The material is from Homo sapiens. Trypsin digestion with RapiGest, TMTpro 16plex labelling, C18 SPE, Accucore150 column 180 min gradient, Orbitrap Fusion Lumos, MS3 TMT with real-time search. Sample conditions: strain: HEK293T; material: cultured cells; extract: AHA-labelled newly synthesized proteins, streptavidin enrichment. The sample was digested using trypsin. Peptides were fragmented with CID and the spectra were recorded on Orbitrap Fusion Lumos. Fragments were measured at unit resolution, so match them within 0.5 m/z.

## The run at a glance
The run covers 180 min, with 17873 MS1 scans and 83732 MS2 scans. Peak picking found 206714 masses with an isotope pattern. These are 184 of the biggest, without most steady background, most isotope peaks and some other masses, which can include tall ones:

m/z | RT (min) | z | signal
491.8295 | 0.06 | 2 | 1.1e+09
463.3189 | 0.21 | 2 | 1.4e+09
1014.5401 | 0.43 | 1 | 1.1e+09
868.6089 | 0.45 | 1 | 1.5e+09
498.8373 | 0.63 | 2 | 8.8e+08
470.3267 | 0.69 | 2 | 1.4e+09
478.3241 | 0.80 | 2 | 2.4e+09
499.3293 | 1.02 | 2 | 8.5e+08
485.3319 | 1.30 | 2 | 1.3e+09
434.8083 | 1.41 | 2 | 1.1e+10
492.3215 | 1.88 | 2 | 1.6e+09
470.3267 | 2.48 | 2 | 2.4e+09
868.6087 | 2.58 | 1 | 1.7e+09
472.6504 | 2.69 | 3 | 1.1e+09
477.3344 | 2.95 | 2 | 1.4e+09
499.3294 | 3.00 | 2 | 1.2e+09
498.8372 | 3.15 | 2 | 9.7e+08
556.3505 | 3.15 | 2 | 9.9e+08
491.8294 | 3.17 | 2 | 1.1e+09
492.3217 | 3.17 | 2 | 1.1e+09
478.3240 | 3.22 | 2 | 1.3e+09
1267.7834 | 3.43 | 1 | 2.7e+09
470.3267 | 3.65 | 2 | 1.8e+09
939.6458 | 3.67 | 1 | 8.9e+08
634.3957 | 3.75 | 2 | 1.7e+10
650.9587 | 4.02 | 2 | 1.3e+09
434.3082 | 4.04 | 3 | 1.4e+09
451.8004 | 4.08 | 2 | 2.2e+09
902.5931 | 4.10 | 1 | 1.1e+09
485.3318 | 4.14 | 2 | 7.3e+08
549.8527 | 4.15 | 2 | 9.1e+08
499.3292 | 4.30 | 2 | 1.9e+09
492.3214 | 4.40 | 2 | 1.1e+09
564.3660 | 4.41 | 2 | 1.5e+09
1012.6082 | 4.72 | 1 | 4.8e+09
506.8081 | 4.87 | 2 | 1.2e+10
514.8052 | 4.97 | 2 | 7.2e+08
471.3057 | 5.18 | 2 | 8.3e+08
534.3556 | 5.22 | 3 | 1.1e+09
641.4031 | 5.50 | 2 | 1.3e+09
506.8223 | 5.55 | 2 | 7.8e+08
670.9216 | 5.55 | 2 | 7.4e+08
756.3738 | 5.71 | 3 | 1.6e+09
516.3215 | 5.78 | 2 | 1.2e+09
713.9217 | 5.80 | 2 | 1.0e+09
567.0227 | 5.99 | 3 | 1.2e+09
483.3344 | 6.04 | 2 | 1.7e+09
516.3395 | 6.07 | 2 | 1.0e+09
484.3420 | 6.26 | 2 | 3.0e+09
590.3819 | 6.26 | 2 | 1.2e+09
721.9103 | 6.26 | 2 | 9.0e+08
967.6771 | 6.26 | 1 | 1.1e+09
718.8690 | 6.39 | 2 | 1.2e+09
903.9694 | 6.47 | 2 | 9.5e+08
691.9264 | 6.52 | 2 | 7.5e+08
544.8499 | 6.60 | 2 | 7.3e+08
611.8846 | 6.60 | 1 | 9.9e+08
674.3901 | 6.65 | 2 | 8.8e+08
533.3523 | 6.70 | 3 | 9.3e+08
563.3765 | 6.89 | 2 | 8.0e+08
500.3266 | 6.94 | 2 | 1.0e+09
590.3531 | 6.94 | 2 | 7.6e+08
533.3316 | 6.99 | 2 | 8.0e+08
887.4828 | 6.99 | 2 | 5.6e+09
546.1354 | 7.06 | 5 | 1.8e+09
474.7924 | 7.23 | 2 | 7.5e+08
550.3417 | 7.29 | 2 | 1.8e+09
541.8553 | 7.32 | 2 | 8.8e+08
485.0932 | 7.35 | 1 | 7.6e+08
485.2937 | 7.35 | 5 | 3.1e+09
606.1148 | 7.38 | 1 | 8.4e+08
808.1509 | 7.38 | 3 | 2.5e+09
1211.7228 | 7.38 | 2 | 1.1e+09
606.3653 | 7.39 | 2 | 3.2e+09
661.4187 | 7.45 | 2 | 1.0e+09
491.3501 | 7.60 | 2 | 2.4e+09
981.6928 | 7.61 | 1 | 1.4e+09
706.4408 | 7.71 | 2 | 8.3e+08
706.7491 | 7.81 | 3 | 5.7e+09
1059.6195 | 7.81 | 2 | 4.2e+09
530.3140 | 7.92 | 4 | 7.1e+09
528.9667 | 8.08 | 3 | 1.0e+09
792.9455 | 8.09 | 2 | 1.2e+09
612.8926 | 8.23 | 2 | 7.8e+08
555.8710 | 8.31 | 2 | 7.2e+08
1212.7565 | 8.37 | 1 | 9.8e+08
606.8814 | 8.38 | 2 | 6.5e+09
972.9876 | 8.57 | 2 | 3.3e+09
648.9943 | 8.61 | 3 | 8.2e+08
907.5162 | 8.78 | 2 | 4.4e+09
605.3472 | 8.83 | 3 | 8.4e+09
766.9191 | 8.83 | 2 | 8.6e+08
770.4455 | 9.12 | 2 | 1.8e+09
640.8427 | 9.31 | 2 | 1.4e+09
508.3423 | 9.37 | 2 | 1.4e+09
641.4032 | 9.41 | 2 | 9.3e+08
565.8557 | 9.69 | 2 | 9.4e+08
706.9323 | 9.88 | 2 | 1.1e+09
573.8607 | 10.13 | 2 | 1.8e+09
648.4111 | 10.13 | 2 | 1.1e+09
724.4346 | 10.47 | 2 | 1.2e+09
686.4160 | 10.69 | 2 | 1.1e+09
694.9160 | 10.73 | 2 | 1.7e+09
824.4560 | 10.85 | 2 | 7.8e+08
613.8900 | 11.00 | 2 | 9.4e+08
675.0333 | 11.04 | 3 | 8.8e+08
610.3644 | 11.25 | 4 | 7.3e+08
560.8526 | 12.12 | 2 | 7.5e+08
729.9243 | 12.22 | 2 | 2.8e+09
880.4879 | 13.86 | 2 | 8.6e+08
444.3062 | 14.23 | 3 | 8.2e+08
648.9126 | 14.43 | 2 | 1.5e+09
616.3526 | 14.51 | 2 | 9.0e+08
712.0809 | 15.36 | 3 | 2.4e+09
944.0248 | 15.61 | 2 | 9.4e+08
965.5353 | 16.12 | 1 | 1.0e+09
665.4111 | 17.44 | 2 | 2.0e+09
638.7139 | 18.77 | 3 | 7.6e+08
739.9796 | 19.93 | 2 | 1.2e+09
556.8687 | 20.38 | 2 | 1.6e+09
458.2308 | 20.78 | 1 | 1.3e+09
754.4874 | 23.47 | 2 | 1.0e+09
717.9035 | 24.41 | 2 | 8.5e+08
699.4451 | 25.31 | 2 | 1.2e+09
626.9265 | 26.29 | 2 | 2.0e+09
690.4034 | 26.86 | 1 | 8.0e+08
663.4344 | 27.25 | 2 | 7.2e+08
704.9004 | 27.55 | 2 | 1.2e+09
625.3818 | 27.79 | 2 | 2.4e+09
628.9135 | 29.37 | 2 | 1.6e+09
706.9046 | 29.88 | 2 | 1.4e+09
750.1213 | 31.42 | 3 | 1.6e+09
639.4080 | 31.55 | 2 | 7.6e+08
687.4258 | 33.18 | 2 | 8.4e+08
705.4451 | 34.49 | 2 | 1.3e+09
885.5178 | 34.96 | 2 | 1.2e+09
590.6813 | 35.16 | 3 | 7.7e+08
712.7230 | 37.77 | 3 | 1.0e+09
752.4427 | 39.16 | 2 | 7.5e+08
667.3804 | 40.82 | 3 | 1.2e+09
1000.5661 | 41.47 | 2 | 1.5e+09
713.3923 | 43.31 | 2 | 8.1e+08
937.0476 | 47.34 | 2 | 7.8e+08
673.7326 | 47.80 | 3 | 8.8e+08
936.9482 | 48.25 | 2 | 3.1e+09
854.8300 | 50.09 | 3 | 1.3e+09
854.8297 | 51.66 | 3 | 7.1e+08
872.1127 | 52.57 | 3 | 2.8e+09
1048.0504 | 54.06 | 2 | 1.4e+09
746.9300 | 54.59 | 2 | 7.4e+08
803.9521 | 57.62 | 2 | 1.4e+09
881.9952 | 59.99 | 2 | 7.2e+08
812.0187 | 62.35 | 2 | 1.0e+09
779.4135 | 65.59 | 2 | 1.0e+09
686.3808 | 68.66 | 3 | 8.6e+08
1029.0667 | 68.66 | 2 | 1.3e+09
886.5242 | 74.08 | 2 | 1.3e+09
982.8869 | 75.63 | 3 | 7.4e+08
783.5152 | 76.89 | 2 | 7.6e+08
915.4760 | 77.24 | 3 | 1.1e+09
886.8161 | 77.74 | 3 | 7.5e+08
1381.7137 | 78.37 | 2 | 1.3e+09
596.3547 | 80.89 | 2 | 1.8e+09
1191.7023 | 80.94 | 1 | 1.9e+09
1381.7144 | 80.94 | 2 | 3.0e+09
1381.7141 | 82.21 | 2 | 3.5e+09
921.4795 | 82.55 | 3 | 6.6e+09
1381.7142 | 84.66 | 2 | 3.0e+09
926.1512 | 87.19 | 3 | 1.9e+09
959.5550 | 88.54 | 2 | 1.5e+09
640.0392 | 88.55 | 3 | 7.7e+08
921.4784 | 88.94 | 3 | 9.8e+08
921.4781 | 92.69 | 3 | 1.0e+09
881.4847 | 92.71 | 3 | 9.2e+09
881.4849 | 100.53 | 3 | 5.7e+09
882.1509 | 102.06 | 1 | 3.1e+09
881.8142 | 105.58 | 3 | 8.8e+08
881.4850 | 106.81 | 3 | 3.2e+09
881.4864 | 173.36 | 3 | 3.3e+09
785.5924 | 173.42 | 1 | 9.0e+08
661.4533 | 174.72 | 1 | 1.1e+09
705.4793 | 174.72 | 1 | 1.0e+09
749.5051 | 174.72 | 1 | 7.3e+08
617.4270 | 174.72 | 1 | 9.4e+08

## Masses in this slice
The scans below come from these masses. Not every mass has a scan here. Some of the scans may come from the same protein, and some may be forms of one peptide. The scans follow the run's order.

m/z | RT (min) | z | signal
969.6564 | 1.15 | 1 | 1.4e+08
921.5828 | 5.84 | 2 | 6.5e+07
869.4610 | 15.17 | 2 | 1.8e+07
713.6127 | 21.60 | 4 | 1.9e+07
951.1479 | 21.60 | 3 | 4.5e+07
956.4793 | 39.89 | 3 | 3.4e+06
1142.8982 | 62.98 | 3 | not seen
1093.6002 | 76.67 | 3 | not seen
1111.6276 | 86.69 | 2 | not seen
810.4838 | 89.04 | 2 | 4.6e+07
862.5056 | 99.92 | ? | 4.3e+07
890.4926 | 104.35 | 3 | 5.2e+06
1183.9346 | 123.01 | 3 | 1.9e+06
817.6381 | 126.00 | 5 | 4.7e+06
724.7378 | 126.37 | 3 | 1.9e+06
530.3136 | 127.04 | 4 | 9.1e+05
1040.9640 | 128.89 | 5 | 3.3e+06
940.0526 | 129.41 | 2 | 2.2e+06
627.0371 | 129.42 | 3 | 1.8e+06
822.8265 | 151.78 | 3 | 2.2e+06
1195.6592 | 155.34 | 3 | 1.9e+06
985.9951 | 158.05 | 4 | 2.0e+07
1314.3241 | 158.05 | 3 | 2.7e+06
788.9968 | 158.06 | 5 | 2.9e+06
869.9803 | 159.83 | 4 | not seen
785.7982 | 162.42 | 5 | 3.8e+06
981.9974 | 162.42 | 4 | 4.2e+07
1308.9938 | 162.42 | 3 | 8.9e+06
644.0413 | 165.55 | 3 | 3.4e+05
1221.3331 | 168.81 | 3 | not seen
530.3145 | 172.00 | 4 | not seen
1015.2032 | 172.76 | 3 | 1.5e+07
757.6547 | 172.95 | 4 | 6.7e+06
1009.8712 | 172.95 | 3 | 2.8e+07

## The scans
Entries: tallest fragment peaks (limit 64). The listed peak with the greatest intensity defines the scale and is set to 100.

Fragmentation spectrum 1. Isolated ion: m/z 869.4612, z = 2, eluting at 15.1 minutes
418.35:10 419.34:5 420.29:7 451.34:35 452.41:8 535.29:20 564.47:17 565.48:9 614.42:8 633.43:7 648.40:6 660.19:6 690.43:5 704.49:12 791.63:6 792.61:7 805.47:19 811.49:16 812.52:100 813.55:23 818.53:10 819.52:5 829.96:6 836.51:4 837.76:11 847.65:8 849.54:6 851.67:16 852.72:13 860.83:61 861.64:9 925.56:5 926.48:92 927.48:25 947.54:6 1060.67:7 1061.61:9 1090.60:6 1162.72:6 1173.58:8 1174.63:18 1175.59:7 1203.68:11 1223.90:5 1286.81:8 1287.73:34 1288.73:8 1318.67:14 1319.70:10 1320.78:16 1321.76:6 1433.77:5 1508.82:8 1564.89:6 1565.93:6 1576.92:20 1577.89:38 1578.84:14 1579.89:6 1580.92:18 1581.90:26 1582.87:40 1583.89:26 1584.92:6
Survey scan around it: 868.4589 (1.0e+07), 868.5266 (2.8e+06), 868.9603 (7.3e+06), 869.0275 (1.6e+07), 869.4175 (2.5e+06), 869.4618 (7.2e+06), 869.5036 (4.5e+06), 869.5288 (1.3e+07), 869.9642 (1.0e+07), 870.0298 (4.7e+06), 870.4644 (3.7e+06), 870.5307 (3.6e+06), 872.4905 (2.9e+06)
Assigned peaks: {"451.34": "y(1)+ +K[TMTpro]", "614.42": "y(2)+ +Y", "812.52": "y(4)+ +PT", "1090.60": "y(6)+ +YD", "1203.68": "y(7)+ +I", "1318.67": "y(8)+ +D", "420.29": "b(1)+ +[TMTpro]-D", "535.29": "b(2)+ +D", "648.40": "b(3)+ +I", "811.49": "b(4)+ +Y", "926.48": "b(5)+ +D", "1287.73": "b(8)+ +PTY", "860.83": "prec-H2O++", "452.41": "y(1)+ M+1", "813.55": "y(4)+ M+1", "1288.73": "b(8)+ M+1", "1319.70": "y(8)+ M+1"}
Top candidate: [TMTpro]-DDIYDPTYK[TMTpro] - 0.99
From: Stearoyl-CoA desaturase (SCD, O00767)

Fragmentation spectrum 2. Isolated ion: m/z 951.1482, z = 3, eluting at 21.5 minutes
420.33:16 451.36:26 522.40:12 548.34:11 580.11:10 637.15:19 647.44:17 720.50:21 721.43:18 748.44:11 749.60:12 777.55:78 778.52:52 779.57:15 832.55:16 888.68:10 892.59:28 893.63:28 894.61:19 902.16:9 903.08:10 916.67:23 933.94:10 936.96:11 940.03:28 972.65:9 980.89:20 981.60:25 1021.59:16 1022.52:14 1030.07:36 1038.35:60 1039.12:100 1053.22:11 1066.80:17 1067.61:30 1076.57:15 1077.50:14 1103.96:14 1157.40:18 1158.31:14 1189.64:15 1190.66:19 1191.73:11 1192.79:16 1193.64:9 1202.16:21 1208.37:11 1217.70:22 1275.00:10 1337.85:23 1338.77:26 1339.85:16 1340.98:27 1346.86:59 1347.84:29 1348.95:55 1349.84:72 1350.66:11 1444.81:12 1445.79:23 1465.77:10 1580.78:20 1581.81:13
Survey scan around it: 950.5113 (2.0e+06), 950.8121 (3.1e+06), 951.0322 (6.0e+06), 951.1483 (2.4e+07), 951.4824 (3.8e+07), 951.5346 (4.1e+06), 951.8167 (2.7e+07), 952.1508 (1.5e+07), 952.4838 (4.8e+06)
Assigned peaks: {"451.36": "y(1)+ +K[TMTpro]", "522.40": "y(2)+ +A", "720.50": "y(4)+ +PT", "777.55": "y(5)+ +G", "892.59": "y(6)+ +D", "1021.59": "y(7)+ +E", "580.11": "y(8)++ +H", "637.15": "y(9)++ +N", "888.68": "y(13)++", "420.33": "b(1)+ +[TMTpro]-D", "548.34": "b(2)+ +Q", "647.44": "b(3)+ +V", "748.44": "b(4)+ +T", "1076.57": "b(7)+ +AQE", "1189.64": "b(8)+ +I", "980.89": "b(14)++", "1038.35": "b(15)++ +D", "1066.80": "b(16)++ +G"}
Top candidate: [TMTpro]-DQVTAQEIFQDNHEDGPTAK[TMTpro] - 0.99
From: X-ray repair cross-complementing protein 5 (XRCC5, P13010)

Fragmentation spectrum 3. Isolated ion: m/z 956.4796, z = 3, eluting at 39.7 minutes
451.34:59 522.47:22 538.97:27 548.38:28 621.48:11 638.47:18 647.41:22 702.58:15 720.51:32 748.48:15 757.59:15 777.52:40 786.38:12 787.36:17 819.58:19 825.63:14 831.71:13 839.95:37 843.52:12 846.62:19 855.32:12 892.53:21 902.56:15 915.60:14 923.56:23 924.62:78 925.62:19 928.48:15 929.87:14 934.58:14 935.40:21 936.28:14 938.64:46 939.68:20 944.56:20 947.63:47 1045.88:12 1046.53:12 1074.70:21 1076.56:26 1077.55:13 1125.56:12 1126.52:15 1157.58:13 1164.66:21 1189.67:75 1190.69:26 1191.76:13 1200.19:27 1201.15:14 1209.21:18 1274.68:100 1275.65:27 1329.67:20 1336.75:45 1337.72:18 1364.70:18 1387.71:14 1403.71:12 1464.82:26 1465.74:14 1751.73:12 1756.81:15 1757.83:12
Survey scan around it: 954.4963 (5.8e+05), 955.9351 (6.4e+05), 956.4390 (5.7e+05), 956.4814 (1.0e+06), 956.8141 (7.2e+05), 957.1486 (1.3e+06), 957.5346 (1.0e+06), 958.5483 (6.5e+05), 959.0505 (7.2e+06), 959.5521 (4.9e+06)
Relative to scan 2, the neutral mass is about 15.99 Da heavier. Recurring here: that scan's b(4)+, b(7)+, b(8)+, y(1)+, y(2)+, y(4)+, y(5)+ and y(6)+. Shifted by that mass, divided by the ion's charge: that scan's b(15)++ to 1045.88, b(16)++ to 1074.70.
Assigned peaks: {"451.34": "y(1)+ +K[TMTpro]", "522.47": "y(2)+ +A", "720.51": "y(4)+ +PT", "777.52": "y(5)+ +G", "892.53": "y(6)+ +D", "1403.71": "y(10)+", "702.58": "y(10)++", "839.95": "y(12)++ +FQ", "548.38": "b(2)+ +[TMTpro]-DQ", "647.41": "b(3)+ +V", "748.48": "b(4)+ +T", "819.58": "b(5)+ +A", "947.63": "b(6)+ +Q", "1076.56": "b(7)+ +E", "538.97": "b(7)++", "1189.67": "b(8)+ +I", "1336.75": "b(9)+ +F", "1464.82": "b(10)+ +Q", "1045.88": "b(15)++", "1074.70": "b(16)++ +G", "1209.21": "b(19)++ +PTA", "1157.58": "y(8)-NH3+", "757.59": "y(11)-H2O++", "1164.66": "b(18)-H2O++", "1200.19": "b(19)-H2O++", "1077.55": "b(7)+ M+1", "1190.69": "b(8)+ M+1", "1337.72": "b(9)+ M+1", "1465.74": "b(10)+ M+1"}
Top candidate: [TMTpro]-DQVTAQEIFQDNH[Oxidation]EDGPTAK[TMTpro] - 0.60
From: X-ray repair cross-complementing protein 5 (XRCC5, P13010), if the peptide is right

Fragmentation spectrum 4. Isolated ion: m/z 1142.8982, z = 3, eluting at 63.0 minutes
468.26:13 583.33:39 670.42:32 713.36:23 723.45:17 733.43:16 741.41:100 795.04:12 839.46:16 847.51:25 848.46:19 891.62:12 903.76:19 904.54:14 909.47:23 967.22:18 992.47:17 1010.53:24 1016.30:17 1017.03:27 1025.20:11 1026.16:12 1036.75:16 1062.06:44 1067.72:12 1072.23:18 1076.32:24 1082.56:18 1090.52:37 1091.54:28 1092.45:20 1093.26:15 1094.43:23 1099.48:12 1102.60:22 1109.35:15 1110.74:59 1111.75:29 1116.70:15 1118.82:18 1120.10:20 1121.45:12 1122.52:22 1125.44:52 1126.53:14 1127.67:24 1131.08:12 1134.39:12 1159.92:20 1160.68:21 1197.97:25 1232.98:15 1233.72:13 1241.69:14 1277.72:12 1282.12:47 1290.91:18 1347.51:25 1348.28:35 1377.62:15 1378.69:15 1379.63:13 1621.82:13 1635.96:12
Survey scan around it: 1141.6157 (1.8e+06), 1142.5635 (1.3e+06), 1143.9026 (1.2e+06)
Assigned peaks: {"733.43": "y(6)+", "847.51": "y(7)+ +N", "1090.52": "y(10)+ +GSV", "1377.62": "y(13)+ +TSV", "903.76": "b(15)++", "1025.20": "b(18)++ +GSV", "1347.51": "b(25)++", "1091.54": "y(10)+ M+1", "1378.69": "y(13)+ M+1"}
Top candidate: [TMTpro]-TEQGGAHFSVSSLAEGSVTSVGSVNPAENFR selected as M+1 - 0.30 / [TMTpro]-TEQGGAHFSVSSLAEGSVTSVGSVN[Deamidated]PAENFR - 0.05 / [TMTpro]-TEQ[Deamidated]GGAHFSVSSLAEGSVTSVGSVNPAENFR - 0.05
From: X-ray repair cross-complementing protein 5 (XRCC5, P13010), if the peptide is right

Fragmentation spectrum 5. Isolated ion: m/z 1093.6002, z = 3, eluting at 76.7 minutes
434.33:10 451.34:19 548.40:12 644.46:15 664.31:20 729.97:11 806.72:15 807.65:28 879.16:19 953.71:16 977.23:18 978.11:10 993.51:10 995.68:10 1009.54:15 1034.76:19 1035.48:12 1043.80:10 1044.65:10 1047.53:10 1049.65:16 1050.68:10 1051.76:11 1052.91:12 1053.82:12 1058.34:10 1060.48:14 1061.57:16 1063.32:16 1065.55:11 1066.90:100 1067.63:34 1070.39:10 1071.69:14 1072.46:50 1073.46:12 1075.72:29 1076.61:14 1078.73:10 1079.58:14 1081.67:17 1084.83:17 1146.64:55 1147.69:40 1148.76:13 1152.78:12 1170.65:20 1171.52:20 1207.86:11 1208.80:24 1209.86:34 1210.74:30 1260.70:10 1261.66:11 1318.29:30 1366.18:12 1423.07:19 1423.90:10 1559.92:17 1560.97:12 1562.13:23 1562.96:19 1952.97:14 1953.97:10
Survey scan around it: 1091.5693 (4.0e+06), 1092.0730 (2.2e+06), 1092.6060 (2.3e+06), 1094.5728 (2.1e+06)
Assigned peaks: {"451.34": "y(1)+ +K[TMTpro]", "1049.65": "y(7)+", "1146.64": "y(8)+ +P", "1260.70": "y(9)+ +N", "1318.29": "y(20)++", "644.46": "b(3)+ +[TMTpro]-EPL", "1079.58": "b(7)+", "1208.80": "b(8)+ +Q[Deamidated]", "729.97": "b(10)++ +HI", "953.71": "b(13)++ +WNM[Oxidation]", "1066.90": "b(15)++ +LN", "1061.57": "b(7)-H2O+", "1051.76": "a(7)+", "434.33": "b(1)+ or y(1)-NH3+", "1050.68": "y(7)+ M+1", "1147.69": "y(8)+ M+1"}
Top candidate: [TMTpro]-EPLPPIQQ[Deamidated]HIWNM[Oxidation]LNPPAEVTTK[TMTpro] - 0.40 / [TMTpro]-EPLPPIQQHIWNM[Oxidation]LN[Deamidated]PPAEVTTK[TMTpro] - 0.15 / [TMTpro]-EPLPPIQQHIWNM[Oxidation]LNPPAEVTTK[TMTpro] selected as M+1 - 0.15 / [TMTpro]-EPLPPIQQHIWN[Deamidated]M[Oxidation]LNPPAEVTTK[TMTpro] - 0.05
From: X-ray repair cross-complementing protein 5 (XRCC5, P13010), if the peptide is right

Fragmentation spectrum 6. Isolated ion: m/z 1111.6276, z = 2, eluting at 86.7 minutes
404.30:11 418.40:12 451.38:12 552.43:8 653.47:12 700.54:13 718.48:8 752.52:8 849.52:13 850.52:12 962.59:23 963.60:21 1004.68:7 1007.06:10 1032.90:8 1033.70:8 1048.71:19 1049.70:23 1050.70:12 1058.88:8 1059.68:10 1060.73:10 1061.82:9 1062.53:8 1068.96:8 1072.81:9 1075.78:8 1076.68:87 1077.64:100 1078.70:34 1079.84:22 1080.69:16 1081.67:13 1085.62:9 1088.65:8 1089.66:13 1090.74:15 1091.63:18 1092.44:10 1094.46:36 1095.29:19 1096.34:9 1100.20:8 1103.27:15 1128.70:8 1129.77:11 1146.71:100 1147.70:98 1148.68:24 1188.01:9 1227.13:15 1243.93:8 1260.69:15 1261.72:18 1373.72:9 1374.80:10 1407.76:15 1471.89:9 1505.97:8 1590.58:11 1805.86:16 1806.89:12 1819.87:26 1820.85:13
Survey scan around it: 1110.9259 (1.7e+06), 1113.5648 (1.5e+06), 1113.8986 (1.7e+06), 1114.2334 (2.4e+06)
Assigned peaks: {"451.38": "y(1)+ +K[TMTpro]", "552.43": "y(2)+ +T", "653.47": "y(3)+ +T", "752.52": "y(4)+ +V", "1049.70": "y(7)+ +PAE", "1146.71": "y(8)+ +P", "1260.69": "y(9)+ +N", "1373.72": "y(10)+ +L", "418.40": "b(1)+ +[TMTpro]-I", "718.48": "b(3)+ +WN", "849.52": "b(4)+ +M", "962.59": "b(5)+ +L", "1076.68": "b(6)+ +N", "1128.70": "y(8)-H2O+", "1129.77": "y(8)-NH3+", "700.54": "b(3)-H2O+", "1059.68": "b(6)-NH3+", "1048.71": "a(6)+", "1050.70": "y(7)+ M+1"}
Top candidate: [TMTpro]-IWNMLNPPAEVTTK[TMTpro] - 0.99
From: X-ray repair cross-complementing protein 5 (XRCC5, P13010)

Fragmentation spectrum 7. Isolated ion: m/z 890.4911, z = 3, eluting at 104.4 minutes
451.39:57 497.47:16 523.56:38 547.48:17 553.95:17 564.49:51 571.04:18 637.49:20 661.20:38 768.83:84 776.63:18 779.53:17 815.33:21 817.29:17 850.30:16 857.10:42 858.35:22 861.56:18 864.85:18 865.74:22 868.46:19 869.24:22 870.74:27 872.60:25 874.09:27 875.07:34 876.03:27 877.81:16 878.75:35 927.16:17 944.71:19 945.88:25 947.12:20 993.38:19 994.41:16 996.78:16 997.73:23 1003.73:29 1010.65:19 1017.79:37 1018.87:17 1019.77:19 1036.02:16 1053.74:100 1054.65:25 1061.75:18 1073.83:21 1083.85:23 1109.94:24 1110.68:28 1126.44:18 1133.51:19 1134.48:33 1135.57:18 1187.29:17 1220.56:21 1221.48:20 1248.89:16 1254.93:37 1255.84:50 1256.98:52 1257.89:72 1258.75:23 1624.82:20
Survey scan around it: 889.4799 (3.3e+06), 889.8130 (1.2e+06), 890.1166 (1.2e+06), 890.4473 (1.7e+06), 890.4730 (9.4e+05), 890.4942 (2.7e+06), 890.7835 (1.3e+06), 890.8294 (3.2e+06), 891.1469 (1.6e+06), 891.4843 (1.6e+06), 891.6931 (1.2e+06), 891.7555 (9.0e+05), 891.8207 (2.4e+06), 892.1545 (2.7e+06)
Assigned peaks: {"451.39": "y(1)+ +K[TMTpro]", "564.49": "y(2)+ +I", "776.63": "y(4)+ +PD", "523.56": "y(6)++ +IR", "779.53": "b(4)+", "1624.82": "b(11)+", "1053.74": "b(15)++", "547.48": "b(2)+ or y(2)-NH3+"}
Top candidate: [TMTpro]-LETMPLYLEDDIRPDIK[TMTpro] - 0.99
From: Stearoyl-CoA desaturase (SCD, O00767)

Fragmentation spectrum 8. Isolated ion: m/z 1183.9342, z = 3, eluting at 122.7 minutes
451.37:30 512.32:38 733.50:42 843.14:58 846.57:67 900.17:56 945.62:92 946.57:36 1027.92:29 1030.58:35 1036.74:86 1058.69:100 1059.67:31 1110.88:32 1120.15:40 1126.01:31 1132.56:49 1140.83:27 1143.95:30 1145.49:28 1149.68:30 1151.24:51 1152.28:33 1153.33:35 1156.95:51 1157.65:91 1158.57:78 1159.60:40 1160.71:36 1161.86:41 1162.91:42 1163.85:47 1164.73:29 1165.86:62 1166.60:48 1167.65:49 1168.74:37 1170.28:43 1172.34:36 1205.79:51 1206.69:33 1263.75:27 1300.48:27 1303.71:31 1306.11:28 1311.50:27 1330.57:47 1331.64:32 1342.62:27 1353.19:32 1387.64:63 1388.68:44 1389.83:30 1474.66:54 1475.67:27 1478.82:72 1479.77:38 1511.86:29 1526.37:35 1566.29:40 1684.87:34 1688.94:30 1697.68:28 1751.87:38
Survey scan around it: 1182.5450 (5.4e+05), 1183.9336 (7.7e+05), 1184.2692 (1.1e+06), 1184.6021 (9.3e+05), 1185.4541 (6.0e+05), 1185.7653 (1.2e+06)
Assigned peaks: {"512.32": "y(4)+", "1030.58": "y(8)+", "1330.57": "y(11)+ +GDQ", "1387.64": "y(12)+ +G", "1474.66": "y(13)+ +S", "1684.87": "y(15)+ +PL", "843.14": "y(15)++", "900.17": "y(16)++ +N", "1036.74": "y(19)++ +GTD", "733.50": "b(4)+", "846.57": "b(5)+ +L", "945.62": "b(6)+ +V", "1058.69": "b(7)+ +L", "1205.79": "b(8)+ +F", "1478.82": "b(11)+ +GTD", "1751.87": "b(14)+ +GTD", "1110.88": "b(19)++", "1342.62": "b(23)++", "1027.92": "y(19)-H2O++ or y(19)-NH3++", "946.57": "b(6)+ M+1", "1059.67": "b(7)+ M+1", "1206.69": "b(8)+ M+1", "1331.64": "y(11)+ M+1", "1388.68": "y(12)+ M+1", "1475.67": "y(13)+ M+1", "1479.77": "b(11)+ M+1"}
Top candidate: [TMTpro]-DEIALVLFGTDGTDNPLSGGDQYQNITVHR - 0.90
From: X-ray repair cross-complementing protein 5 (XRCC5, P13010)

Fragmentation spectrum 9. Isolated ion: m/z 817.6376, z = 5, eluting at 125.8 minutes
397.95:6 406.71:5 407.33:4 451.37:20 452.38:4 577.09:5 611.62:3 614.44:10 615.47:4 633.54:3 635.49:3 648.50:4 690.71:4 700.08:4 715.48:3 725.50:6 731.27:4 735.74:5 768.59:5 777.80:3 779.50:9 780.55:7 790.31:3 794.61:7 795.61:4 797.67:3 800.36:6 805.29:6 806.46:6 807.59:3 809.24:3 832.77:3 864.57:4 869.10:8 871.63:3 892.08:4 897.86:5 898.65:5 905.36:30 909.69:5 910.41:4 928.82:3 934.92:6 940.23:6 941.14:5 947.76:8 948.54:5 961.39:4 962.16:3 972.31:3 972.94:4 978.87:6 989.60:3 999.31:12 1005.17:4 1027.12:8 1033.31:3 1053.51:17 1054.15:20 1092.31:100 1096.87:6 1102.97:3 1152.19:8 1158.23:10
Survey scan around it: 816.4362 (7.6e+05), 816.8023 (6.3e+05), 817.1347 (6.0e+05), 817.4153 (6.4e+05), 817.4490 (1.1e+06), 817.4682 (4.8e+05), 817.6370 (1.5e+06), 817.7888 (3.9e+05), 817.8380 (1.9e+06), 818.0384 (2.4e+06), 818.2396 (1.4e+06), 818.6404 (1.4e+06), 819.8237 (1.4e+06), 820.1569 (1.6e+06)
Assigned peaks: {"451.37": "y(1)+ +K[TMTpro]", "614.44": "y(2)+ +Y", "715.48": "y(3)+ +T", "648.50": "b(3)+ +[TMTpro]-LET", "779.50": "b(4)+ +M", "989.60": "b(6)+ +PL", "947.76": "b(13)++", "999.31": "b(20)+++", "1053.51": "b(15)++ or b(21)+++", "452.38": "y(1)+ M+1", "615.47": "y(2)+ M+1"}
Top candidate: [TMTpro]-LETMPLYLEDDIRPDIK[TMTpro]DDIYDPTYK[TMTpro] - 0.99
From: Stearoyl-CoA desaturase (SCD, O00767)

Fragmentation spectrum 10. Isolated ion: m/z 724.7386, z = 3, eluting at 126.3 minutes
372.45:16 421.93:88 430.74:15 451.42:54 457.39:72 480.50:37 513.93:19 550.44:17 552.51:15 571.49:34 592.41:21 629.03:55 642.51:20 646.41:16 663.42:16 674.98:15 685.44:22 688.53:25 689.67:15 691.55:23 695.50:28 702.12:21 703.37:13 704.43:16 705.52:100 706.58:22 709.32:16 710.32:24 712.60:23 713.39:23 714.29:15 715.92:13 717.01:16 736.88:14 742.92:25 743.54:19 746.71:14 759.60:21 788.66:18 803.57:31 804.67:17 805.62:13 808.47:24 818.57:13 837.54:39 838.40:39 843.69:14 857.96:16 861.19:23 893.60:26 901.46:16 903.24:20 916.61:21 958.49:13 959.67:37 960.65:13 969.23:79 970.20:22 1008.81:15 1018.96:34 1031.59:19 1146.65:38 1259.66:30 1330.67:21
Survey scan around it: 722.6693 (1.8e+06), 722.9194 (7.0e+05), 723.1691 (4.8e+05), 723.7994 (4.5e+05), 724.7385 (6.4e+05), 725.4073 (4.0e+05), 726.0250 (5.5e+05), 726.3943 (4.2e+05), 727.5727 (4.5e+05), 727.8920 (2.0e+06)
Assigned peaks: {"688.53": "y(6)+", "803.57": "y(7)+ +D", "916.61": "y(8)+ +L", "1031.59": "y(9)+ +D", "1146.65": "y(10)+ +D", "1259.66": "y(11)+ +L", "1330.67": "y(12)+ +A", "592.41": "b(3)+ +[TMTpro]-SSL", "705.52": "b(4)+ +I", "421.93": "b(5)++ +H", "457.39": "b(6)++ +A", "513.93": "b(7)++ +L", "571.49": "b(8)++ +D", "629.03": "b(9)++ +D", "685.44": "b(10)++ +L", "742.92": "b(11)++ +D", "808.47": "b(12)++ +M", "857.96": "b(13)++ +V", "893.60": "b(14)++ +A", "451.42": "a(2)+", "706.58": "b(4)+ M+1", "804.67": "y(7)+ M+1"}
Top candidate: [TMTpro]-SSLIHALDDLDMVAIVR - 0.99
From: X-ray repair cross-complementing protein 5 (XRCC5, P13010)

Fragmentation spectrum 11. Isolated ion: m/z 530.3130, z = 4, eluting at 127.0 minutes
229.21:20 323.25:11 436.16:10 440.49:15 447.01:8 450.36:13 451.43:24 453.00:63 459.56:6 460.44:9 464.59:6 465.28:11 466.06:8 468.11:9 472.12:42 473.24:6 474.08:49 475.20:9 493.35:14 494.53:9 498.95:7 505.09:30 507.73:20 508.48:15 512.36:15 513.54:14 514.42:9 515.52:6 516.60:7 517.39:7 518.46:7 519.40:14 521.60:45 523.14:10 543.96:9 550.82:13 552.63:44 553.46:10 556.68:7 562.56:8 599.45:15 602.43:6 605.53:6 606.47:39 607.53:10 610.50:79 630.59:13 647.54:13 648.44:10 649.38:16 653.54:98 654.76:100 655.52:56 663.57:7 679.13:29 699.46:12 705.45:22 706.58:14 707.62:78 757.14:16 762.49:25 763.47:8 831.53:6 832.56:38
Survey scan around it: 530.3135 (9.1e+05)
Assigned peaks: none
Top candidate: not identified

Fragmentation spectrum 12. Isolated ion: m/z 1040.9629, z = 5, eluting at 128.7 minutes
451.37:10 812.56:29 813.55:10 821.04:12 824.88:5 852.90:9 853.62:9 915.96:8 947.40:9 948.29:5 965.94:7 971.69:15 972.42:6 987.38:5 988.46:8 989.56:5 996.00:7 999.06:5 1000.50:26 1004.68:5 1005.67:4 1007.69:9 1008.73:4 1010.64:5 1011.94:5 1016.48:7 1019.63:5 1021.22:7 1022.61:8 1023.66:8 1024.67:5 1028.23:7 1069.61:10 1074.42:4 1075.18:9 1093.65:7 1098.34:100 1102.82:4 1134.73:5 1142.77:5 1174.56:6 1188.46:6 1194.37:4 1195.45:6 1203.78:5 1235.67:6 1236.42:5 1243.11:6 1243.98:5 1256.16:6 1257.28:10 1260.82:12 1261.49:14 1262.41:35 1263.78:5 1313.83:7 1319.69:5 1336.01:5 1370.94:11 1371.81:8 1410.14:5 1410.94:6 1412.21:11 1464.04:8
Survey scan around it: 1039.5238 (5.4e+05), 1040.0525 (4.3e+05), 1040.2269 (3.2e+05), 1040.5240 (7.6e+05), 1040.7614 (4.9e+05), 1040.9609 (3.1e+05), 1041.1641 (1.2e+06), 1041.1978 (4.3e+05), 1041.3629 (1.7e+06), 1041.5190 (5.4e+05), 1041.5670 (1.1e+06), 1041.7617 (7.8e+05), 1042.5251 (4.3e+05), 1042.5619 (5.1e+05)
Relative to scan 1, this peptide measures about 3462.87 Da heavier. Shared peaks include scan 1's y(1)+, y(4)+ and y(7)+.
Assigned peaks: {"451.37": "y(1)+ +K[TMTpro]", "812.56": "y(4)+ +PTY", "1203.78": "y(7)+ +IYD", "1410.14": "y(18)++", "1260.82": "y(26)+++", "1256.16": "b(17)++", "1313.83": "b(18)++ +D", "1075.18": "b(23)+++", "1464.04": "b(30)+++", "813.55": "y(4)+ M+1"}
Top candidate: [TMTpro]-VLQN[Deamidated]GGDK[TMTpro]LETMPLYLEDDIRPDIK[TMTpro]DDIYDPTYK[TMTpro] - 0.55 / [TMTpro]-VLQNGGDK[TMTpro]LETMPLYLEDDIRPDIK[TMTpro]DDIYDPTYK[TMTpro] selected as M+1 - 0.20
Either deamidation, or the instrument picked a heavier isotope.
From: Stearoyl-CoA desaturase (SCD, O00767), if the peptide is right

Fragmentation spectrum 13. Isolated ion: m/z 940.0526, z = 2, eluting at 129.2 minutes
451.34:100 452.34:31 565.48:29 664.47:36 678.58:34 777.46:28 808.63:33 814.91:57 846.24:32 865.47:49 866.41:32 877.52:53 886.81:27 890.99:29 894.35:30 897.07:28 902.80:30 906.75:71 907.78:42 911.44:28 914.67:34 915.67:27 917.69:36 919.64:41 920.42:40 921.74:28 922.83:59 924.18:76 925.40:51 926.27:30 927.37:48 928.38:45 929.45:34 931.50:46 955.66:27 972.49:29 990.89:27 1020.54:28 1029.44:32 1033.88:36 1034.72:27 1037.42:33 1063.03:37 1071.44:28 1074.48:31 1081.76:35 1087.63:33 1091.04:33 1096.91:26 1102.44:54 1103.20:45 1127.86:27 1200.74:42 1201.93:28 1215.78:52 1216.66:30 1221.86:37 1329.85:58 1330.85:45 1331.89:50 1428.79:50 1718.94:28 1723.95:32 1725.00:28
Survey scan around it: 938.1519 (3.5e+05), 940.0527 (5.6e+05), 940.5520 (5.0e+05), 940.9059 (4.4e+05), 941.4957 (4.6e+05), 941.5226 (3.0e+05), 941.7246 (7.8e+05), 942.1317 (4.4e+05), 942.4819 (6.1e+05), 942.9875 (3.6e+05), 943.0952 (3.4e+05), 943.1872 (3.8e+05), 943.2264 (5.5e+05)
Assigned peaks: {"451.34": "y(1)+ +K[TMTpro]", "664.47": "y(3)+ +NV", "777.46": "y(4)+ +L", "1071.44": "y(6)+ +FF", "1200.74": "y(7)+ +E", "565.48": "b(2)+ +[TMTpro]-FL", "808.63": "b(4)+ +NE", "955.66": "b(5)+ +F", "1102.44": "b(6)+ +F", "1215.78": "b(7)+ +L", "1329.85": "b(8)+ +N", "1428.79": "b(9)+ +V", "931.50": "prec-H2O++", "1201.93": "y(7)+ M+1", "1216.66": "b(7)+ M+1", "1330.85": "b(8)+ M+1"}
Top candidate: [TMTpro]-FLNEFFLNVK[TMTpro] - 0.99
From: Cysteine--tRNA ligase, cytoplasmic (CARS1, P49589)

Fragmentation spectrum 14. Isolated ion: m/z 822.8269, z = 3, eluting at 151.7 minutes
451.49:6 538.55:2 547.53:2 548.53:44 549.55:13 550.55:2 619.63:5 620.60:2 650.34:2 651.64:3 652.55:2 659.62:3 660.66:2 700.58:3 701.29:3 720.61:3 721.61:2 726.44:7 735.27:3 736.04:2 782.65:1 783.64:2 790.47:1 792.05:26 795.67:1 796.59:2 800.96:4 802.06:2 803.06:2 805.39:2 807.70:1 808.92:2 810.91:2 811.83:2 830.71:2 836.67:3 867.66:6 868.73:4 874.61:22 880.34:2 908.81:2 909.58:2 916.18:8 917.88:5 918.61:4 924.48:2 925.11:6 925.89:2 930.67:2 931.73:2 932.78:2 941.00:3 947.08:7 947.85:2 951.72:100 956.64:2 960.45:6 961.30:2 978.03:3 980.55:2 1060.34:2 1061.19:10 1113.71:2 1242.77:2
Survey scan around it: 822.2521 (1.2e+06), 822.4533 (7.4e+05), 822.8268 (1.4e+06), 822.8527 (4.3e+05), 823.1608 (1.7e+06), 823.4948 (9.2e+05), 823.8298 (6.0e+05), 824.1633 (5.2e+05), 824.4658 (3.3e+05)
Assigned peaks: {"451.49": "y(1)+ +K[TMTpro]", "548.53": "y(2)+ +P", "619.63": "y(3)+ +A", "720.61": "y(4)+ +T", "867.66": "y(5)+ +F", "659.62": "b(3)+ +[TMTpro]-QLL", "700.58": "b(10)++", "549.55": "y(2)+ M+1", "620.60": "y(3)+ M+1", "660.66": "b(3)+ M+1", "868.73": "y(5)+ M+1"}
Top candidate: [TMTpro]-QLLPMLLQGTSIFTAPK[TMTpro] - 0.99
From: Helicase MOV-10 (MOV10, Q9HCE1)

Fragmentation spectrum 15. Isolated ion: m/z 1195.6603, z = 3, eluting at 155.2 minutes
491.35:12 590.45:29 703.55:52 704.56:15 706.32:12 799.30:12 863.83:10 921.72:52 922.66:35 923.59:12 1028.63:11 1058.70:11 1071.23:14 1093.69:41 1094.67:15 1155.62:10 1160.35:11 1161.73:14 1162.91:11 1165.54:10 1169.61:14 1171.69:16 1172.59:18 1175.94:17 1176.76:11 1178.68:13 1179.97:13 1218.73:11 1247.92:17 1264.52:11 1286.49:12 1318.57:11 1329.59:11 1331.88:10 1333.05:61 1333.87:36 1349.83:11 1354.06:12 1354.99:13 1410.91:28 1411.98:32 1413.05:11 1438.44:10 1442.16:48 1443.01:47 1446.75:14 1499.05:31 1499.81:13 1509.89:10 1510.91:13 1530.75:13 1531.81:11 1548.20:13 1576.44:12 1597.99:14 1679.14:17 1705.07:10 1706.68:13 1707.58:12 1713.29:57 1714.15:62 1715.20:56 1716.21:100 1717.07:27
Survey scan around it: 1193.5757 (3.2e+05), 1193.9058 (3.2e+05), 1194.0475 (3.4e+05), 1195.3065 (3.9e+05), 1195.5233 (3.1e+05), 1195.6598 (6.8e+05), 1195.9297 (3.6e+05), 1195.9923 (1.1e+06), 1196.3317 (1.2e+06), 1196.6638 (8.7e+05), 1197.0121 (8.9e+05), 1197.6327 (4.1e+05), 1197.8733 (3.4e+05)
Assigned peaks: {"921.72": "y(7)+", "1354.06": "y(8)+ +K[TMTpro]", "1410.91": "y(9)+ +G", "706.32": "y(9)++", "1509.89": "y(10)+ +V", "799.30": "y(11)++ +S", "863.83": "y(12)++ +E", "1264.52": "y(19)++", "1442.16": "y(22)++ +PEE", "1548.20": "y(24)++ +VL", "491.35": "b(2)+ +[TMTpro]-GE", "590.45": "b(3)+ +V", "703.55": "b(4)+ +L", "1058.70": "b(7)+ +PEE", "1171.69": "b(8)+ +I", "1530.75": "b(11)+ +TEE", "1333.05": "b(19)++", "704.56": "b(4)+ M+1", "922.66": "y(7)+ M+1", "1531.81": "b(11)+ M+1"}
Top candidate: [TMTpro]-GEVLPEEITEESLEESVGK[TMTpro]PLYLIFR - 0.90
From: Integrator complex subunit 3 (INTS3, Q68E01)

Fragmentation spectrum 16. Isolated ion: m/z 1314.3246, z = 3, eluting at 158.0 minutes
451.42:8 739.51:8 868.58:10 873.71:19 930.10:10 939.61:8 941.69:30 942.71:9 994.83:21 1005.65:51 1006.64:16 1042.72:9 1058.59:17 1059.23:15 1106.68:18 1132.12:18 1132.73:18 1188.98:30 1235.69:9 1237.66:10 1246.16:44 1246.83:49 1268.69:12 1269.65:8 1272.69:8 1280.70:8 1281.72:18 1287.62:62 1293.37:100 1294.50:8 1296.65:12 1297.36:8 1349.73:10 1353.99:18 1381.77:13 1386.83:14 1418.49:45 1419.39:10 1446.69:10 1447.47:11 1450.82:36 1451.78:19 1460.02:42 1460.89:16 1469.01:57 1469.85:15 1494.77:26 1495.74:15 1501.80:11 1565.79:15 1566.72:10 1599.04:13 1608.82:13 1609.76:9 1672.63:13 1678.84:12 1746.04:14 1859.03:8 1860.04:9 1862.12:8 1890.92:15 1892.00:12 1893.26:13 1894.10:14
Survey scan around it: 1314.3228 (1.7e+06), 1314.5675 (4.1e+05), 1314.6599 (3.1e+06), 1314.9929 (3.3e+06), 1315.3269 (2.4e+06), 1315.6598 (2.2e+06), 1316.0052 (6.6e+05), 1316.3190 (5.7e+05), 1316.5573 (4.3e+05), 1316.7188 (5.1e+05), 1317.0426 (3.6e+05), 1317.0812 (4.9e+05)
Assigned peaks: {"451.42": "y(1)+ +K[TMTpro]", "1005.65": "y(5)+", "1106.68": "y(6)+ +T", "1235.69": "y(7)+ +E", "1349.73": "y(8)+ +N", "1450.82": "y(9)+ +T", "1565.79": "y(10)+ +D", "1678.84": "y(11)+ +L", "1280.70": "y(18)++", "1501.80": "y(22)++", "739.51": "b(4)+", "868.58": "b(5)+ +E", "939.61": "b(6)+ +A", "1268.69": "b(9)+ +SNQ", "1381.77": "b(10)+ +L", "1494.77": "b(11)+ +I", "1608.82": "b(12)+ +N", "873.71": "b(13)++ +H", "1859.03": "b(14)+ +I", "930.10": "b(14)++", "994.83": "b(15)++ +E", "1058.59": "b(16)++ +Q", "1132.12": "b(17)++ +F", "1188.98": "b(18)++ +L", "1246.16": "b(19)++ +D", "1296.65": "b(20)++ +T", "1353.99": "b(21)++ +N", "1418.49": "b(22)++ +E", "1469.01": "b(23)++ +T", "1599.04": "b(25)++ +PY", "1672.63": "b(26)++ +F", "1460.02": "b(23)-H2O++", "1746.04": "b(13)+ or b(27)++", "1006.64": "y(5)+ M+1", "1269.65": "b(9)+ M+1", "1451.78": "y(9)+ M+1", "1495.74": "b(11)+ M+1", "1566.72": "y(10)+ M+1", "1609.76": "b(12)+ M+1", "1860.04": "b(14)+ M+1"}
Top candidate: [TMTpro]-ASFEEASNQLINHIEQFLDTNETPYFM[Oxidation]K[TMTpro] - 0.99
From: X-ray repair cross-complementing protein 5 (XRCC5, P13010)

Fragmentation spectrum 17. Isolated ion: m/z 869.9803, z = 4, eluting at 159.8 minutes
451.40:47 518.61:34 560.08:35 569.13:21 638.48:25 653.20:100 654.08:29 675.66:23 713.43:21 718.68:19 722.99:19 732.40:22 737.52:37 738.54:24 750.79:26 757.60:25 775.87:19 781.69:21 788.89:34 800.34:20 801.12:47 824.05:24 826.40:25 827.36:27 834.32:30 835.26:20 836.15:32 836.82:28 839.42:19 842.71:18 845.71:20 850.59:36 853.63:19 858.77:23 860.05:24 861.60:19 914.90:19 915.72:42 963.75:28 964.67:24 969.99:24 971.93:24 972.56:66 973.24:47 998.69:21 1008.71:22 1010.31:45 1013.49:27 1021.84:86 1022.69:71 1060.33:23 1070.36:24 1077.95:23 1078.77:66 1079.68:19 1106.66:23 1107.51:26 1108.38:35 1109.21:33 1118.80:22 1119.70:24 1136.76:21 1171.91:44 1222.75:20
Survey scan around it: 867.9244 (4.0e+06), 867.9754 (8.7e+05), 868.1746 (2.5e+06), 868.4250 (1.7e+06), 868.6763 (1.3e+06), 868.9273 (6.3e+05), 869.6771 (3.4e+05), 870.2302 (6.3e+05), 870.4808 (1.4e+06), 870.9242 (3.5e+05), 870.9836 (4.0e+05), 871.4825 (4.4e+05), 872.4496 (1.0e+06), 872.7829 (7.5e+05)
Assigned peaks: {"451.40": "y(1)+ +K[TMTpro]", "826.40": "y(4)+ +PYD", "836.15": "y(11)++", "1021.84": "y(15)++", "638.48": "b(3)+ +[TMTpro]-YAV", "737.52": "b(4)+ +V", "850.59": "b(5)+ +L", "1136.76": "b(8)+ +NAT", "1118.80": "b(8)-H2O+", "1119.70": "b(8)-NH3+", "675.66": "y(8)++ or y(15)-H2O+++"}
Top candidate: [TMTpro]-YAVVLNATWLVNSAAHLFGYRPYDK[TMTpro] - 0.99
From: Stearoyl-CoA desaturase (SCD, O00767)

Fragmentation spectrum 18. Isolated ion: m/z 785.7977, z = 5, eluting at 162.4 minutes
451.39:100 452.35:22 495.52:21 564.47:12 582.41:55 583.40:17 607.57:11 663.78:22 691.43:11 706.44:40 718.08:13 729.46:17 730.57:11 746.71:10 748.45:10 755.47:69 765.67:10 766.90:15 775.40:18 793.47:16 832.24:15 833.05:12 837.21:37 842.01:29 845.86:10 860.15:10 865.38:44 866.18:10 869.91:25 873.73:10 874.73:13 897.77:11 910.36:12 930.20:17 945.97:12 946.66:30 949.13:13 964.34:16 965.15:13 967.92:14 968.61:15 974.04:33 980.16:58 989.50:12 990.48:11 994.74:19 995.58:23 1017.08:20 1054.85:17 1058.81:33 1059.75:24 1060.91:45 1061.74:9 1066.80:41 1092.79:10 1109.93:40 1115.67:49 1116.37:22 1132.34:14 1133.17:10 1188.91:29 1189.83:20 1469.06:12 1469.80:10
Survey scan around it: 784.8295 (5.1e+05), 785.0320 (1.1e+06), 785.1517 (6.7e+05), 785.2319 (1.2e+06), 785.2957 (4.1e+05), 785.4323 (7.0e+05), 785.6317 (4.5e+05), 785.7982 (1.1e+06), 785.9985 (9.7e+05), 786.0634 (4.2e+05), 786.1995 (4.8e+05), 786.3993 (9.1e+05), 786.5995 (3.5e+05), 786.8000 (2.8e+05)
Against scan 16, the neutral mass is about 16.00 Da lighter. Shared peaks include scan 16's b(13)++, b(14)++, b(15)++, b(16)++, b(17)++, b(18)++, b(23)++ and y(1)+. Shifted by that mass: scan 16's y(5)+ to 989.50.
Assigned peaks: {"451.39": "y(1)+ +K[TMTpro]", "582.41": "y(2)+ +M", "729.46": "y(3)+ +F", "989.50": "y(5)+ +PY", "495.52": "y(5)++", "718.08": "y(9)++", "775.40": "y(10)++ +D", "873.73": "b(13)++", "930.20": "b(14)++ +I", "994.74": "b(15)++ +E", "1058.81": "b(16)++ +Q", "1132.34": "b(17)++ +F", "1188.91": "b(18)++ +L", "1469.06": "b(23)++", "452.35": "y(1)+ M+1", "583.40": "y(2)+ M+1"}
Top candidate: [TMTpro]-ASFEEASNQLINHIEQFLDTNETPYFMK[TMTpro] - 0.90
From: X-ray repair cross-complementing protein 5 (XRCC5, P13010)

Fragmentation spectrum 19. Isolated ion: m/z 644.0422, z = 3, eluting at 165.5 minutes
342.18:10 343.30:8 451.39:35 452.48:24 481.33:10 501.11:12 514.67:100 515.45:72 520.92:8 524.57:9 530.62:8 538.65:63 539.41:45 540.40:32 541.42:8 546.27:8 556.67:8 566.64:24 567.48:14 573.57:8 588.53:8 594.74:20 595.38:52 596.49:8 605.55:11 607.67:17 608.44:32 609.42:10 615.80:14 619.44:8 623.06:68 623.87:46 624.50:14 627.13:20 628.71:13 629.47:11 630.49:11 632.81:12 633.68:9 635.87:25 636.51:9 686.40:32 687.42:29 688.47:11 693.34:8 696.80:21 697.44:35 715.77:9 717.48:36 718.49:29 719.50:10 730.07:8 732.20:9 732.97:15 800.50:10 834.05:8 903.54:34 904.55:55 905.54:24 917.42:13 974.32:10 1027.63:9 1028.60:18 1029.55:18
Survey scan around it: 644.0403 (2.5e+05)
Assigned peaks: {"686.40": "y(6)+", "1027.63": "y(9)+ +PML", "514.67": "y(9)++", "607.67": "y(10)++ +W", "717.48": "b(3)+ +[TMTpro]-WLL", "903.54": "b(4)+ +W", "566.64": "b(6)++ +PM", "623.06": "b(7)++ +L"}
Top candidate: [TMTpro]-WLLWPMLFPVAPR - 0.90
From: Helicase MOV-10 (MOV10, Q9HCE1)

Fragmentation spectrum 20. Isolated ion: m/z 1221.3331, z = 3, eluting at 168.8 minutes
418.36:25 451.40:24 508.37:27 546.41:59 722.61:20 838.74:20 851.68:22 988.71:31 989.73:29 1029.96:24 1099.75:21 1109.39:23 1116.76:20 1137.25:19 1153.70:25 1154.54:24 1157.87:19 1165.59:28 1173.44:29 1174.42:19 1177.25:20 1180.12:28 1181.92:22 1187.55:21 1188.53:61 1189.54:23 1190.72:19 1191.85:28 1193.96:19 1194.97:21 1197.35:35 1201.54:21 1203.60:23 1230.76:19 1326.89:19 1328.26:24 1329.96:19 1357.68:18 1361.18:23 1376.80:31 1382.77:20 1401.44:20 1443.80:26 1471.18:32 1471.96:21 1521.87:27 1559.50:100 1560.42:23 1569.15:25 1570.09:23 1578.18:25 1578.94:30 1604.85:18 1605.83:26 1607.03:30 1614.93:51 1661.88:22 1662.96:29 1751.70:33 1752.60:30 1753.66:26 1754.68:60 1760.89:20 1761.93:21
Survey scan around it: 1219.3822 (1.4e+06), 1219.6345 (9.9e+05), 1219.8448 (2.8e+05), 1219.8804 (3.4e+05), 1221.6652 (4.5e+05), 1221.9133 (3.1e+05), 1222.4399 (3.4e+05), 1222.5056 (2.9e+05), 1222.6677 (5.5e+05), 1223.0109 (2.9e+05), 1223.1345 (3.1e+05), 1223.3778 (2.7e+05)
Assigned peaks: {"451.40": "y(1)+ +K[TMTpro]", "508.37": "y(2)+ +G", "851.68": "y(5)+ +ETI", "988.71": "y(6)+ +H", "1116.76": "y(7)+ +Q", "1443.80": "y(10)+ +DVI", "1661.88": "y(12)+ +SM", "1760.89": "y(13)+ +V", "1029.96": "y(16)++ +ALI", "418.36": "b(1)+ +[TMTpro]-I", "546.41": "b(2)+ +Q", "1376.80": "b(10)+", "1604.85": "b(12)+ +LD", "1471.18": "b(24)++", "1578.18": "b(26)++ +TI", "1099.75": "y(7)-NH3+", "722.61": "y(4)+ or y(10)++", "1761.93": "y(13)+ M+1"}
Top candidate: [TMTpro]-IQPGSQQADFLDALIVSMDVIQHETIGK[TMTpro] - 0.90
From: X-ray repair cross-complementing protein 5 (XRCC5, P13010)

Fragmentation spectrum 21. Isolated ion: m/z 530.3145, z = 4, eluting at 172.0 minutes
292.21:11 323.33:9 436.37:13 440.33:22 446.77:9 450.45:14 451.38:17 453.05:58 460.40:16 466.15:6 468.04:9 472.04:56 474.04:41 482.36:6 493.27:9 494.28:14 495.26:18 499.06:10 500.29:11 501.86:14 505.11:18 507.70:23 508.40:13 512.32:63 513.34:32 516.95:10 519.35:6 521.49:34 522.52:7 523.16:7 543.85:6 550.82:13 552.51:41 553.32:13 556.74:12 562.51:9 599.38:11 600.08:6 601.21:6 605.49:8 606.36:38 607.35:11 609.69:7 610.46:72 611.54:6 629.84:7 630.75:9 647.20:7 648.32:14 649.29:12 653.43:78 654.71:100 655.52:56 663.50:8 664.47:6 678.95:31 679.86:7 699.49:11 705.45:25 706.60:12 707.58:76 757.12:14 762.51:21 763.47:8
Assigned peaks: none
Top candidate: unknown

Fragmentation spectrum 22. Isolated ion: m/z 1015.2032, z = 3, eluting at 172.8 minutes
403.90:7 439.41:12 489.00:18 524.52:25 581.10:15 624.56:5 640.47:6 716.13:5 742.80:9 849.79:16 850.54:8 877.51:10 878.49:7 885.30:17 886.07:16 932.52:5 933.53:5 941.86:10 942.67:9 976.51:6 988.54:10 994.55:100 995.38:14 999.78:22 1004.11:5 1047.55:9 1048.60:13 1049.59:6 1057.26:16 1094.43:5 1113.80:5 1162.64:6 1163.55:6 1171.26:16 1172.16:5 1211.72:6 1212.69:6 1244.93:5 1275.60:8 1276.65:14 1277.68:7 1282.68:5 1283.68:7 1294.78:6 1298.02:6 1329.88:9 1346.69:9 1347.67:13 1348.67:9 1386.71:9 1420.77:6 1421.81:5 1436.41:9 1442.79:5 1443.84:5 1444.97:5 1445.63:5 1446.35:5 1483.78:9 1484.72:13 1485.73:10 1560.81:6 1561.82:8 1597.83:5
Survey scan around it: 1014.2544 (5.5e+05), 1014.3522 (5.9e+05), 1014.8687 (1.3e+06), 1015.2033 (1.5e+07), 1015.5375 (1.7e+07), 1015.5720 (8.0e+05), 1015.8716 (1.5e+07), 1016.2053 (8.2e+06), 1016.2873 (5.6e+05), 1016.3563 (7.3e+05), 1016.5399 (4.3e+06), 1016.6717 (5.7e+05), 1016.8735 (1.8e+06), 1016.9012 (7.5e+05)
Assigned peaks: {"932.52": "y(8)+", "1162.64": "y(10)+ +DD", "1275.60": "y(11)+ +L", "1346.69": "y(12)+ +A", "1483.78": "y(13)+ +H", "742.80": "y(13)++", "877.51": "b(6)+", "439.41": "b(6)++", "976.51": "b(7)+ +V", "489.00": "b(7)++", "1560.81": "b(13)+", "849.79": "b(14)++ +H", "885.30": "b(15)++ +A", "941.86": "b(16)++ +L", "524.52": "y(9)++ or b(8)++", "1047.55": "y(9)+ or b(8)+", "878.49": "b(6)+ M+1"}
Top candidate: [TMTpro]-DDEAAAVALSSLIHALDDLDM[Oxidation]VAIVR - 0.90
From: X-ray repair cross-complementing protein 5 (XRCC5, P13010)

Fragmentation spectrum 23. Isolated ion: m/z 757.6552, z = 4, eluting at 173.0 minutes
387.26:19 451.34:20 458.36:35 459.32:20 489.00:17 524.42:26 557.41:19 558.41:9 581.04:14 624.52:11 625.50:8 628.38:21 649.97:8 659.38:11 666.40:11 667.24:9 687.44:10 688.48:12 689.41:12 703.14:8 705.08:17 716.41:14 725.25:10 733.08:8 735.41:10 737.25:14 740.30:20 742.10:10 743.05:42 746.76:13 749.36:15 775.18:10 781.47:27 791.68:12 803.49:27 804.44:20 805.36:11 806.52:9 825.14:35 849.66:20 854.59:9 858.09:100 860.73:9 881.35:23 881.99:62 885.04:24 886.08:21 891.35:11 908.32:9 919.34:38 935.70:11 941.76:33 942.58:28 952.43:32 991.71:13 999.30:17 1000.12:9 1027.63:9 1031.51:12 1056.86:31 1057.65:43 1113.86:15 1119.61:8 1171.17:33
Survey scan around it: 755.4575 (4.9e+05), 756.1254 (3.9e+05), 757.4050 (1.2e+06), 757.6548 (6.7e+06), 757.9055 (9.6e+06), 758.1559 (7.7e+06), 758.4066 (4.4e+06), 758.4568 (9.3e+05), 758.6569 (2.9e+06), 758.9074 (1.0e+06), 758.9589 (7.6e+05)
Compared with scan 22, the neutral mass is about 16.00 Da lighter. The peaks in common include scan 22's b(14)++, b(15)++ and b(16)++.
Assigned peaks: {"387.26": "y(3)+ +IVR", "458.36": "y(4)+ +A", "557.41": "y(5)+ +V", "688.48": "y(6)+ +M", "803.49": "y(7)+ +D", "1031.51": "y(9)+ +DL", "891.35": "y(16)++", "735.41": "b(4)+", "849.66": "b(14)++", "885.04": "b(15)++ +A", "941.76": "b(16)++ +L", "999.30": "b(17)++ +D", "1056.86": "b(18)++ +D", "558.41": "y(5)+ M+1"}
Top candidate: [TMTpro]-DDEAAAVALSSLIHALDDLDMVAIVR - 0.99
From: X-ray repair cross-complementing protein 5 (XRCC5, P13010)

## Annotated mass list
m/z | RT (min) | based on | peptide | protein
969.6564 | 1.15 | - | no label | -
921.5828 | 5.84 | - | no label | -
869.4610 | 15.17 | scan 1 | [TMTpro]-DDIYDPTYK[TMTpro] | SCD
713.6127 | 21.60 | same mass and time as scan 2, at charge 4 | [TMTpro]-DQVTAQEIFQDNHEDGPTAK[TMTpro] | XRCC5
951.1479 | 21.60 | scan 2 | [TMTpro]-DQVTAQEIFQDNHEDGPTAK[TMTpro] | XRCC5
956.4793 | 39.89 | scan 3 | [TMTpro]-DQVTAQEIFQDNH[Oxidation]EDGPTAK[TMTpro] (uncertain) | XRCC5, if the peptide is right
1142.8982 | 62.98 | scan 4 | [TMTpro]-TEQGGAHFSVSSLAEGSVTSVGSVNPAENFR selected as M+1 (only a guess) | XRCC5, if the peptide is right
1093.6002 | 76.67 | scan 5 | [TMTpro]-EPLPPIQQ[Deamidated]HIWNM[Oxidation]LNPPAEVTTK[TMTpro] (only a guess) | XRCC5, if the peptide is right
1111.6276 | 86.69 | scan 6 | [TMTpro]-IWNMLNPPAEVTTK[TMTpro] | XRCC5
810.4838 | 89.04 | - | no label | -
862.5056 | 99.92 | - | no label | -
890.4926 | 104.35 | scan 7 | [TMTpro]-LETMPLYLEDDIRPDIK[TMTpro] | SCD
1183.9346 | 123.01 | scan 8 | [TMTpro]-DEIALVLFGTDGTDNPLSGGDQYQNITVHR | XRCC5
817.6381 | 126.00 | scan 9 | [TMTpro]-LETMPLYLEDDIRPDIK[TMTpro]DDIYDPTYK[TMTpro] | SCD
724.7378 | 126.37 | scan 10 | [TMTpro]-SSLIHALDDLDMVAIVR | XRCC5
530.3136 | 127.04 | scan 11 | no label | -
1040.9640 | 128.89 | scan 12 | [TMTpro]-VLQN[Deamidated]GGDK[TMTpro]LETMPLYLEDDIRPDIK[TMTpro]DDIYDPTYK[TMTpro] (uncertain) | SCD, if the peptide is right
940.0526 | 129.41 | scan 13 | [TMTpro]-FLNEFFLNVK[TMTpro] | CARS1
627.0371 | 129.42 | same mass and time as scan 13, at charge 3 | [TMTpro]-FLNEFFLNVK[TMTpro] | CARS1
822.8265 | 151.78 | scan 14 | [TMTpro]-QLLPMLLQGTSIFTAPK[TMTpro] | MOV10
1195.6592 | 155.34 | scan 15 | [TMTpro]-GEVLPEEITEESLEESVGK[TMTpro]PLYLIFR | INTS3
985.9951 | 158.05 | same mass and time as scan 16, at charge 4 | [TMTpro]-ASFEEASNQLINHIEQFLDTNETPYFM[Oxidation]K[TMTpro] | XRCC5
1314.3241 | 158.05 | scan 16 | [TMTpro]-ASFEEASNQLINHIEQFLDTNETPYFM[Oxidation]K[TMTpro] | XRCC5
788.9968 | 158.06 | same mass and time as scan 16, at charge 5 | [TMTpro]-ASFEEASNQLINHIEQFLDTNETPYFM[Oxidation]K[TMTpro] | XRCC5
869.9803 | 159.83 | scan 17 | [TMTpro]-YAVVLNATWLVNSAAHLFGYRPYDK[TMTpro] | SCD
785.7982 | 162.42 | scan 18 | [TMTpro]-ASFEEASNQLINHIEQFLDTNETPYFMK[TMTpro] | XRCC5
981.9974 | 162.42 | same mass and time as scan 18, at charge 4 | [TMTpro]-ASFEEASNQLINHIEQFLDTNETPYFMK[TMTpro] | XRCC5
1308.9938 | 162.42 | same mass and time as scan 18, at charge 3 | [TMTpro]-ASFEEASNQLINHIEQFLDTNETPYFMK[TMTpro] | XRCC5
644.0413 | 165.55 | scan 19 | [TMTpro]-WLLWPMLFPVAPR | MOV10
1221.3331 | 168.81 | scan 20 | [TMTpro]-IQPGSQQADFLDALIVSMDVIQHETIGK[TMTpro] | XRCC5
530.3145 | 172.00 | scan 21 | no label | -
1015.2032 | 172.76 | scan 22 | [TMTpro]-DDEAAAVALSSLIHALDDLDM[Oxidation]VAIVR | XRCC5
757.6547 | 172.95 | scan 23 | [TMTpro]-DDEAAAVALSSLIHALDDLDMVAIVR | XRCC5
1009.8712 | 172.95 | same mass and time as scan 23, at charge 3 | [TMTpro]-DDEAAAVALSSLIHALDDLDMVAIVR | XRCC5

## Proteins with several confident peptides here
- Scans 1, 7, 9 and 17: 4 peptides of Stearoyl-CoA desaturase (SCD, O00767). These scans cover residues 35-60 and 254-278 of its 359 residues. Scan 12 may belong here too.
- Scans 2, 6, 8, 10, 16, 18, 20, 22 and 23: 7 peptides of X-ray repair cross-complementing protein 5 (XRCC5, P13010). These scans cover residues 52-81, 98-125, 369-394, 512-525, 546-565 and 607-634 of its 732 residues. Scans 3, 4 and 5 may belong here too.
- Scans 14 and 19: 2 peptides of Helicase MOV-10 (MOV10, Q9HCE1). These scans cover residues 302-318 and 467-479 of its 1003 residues.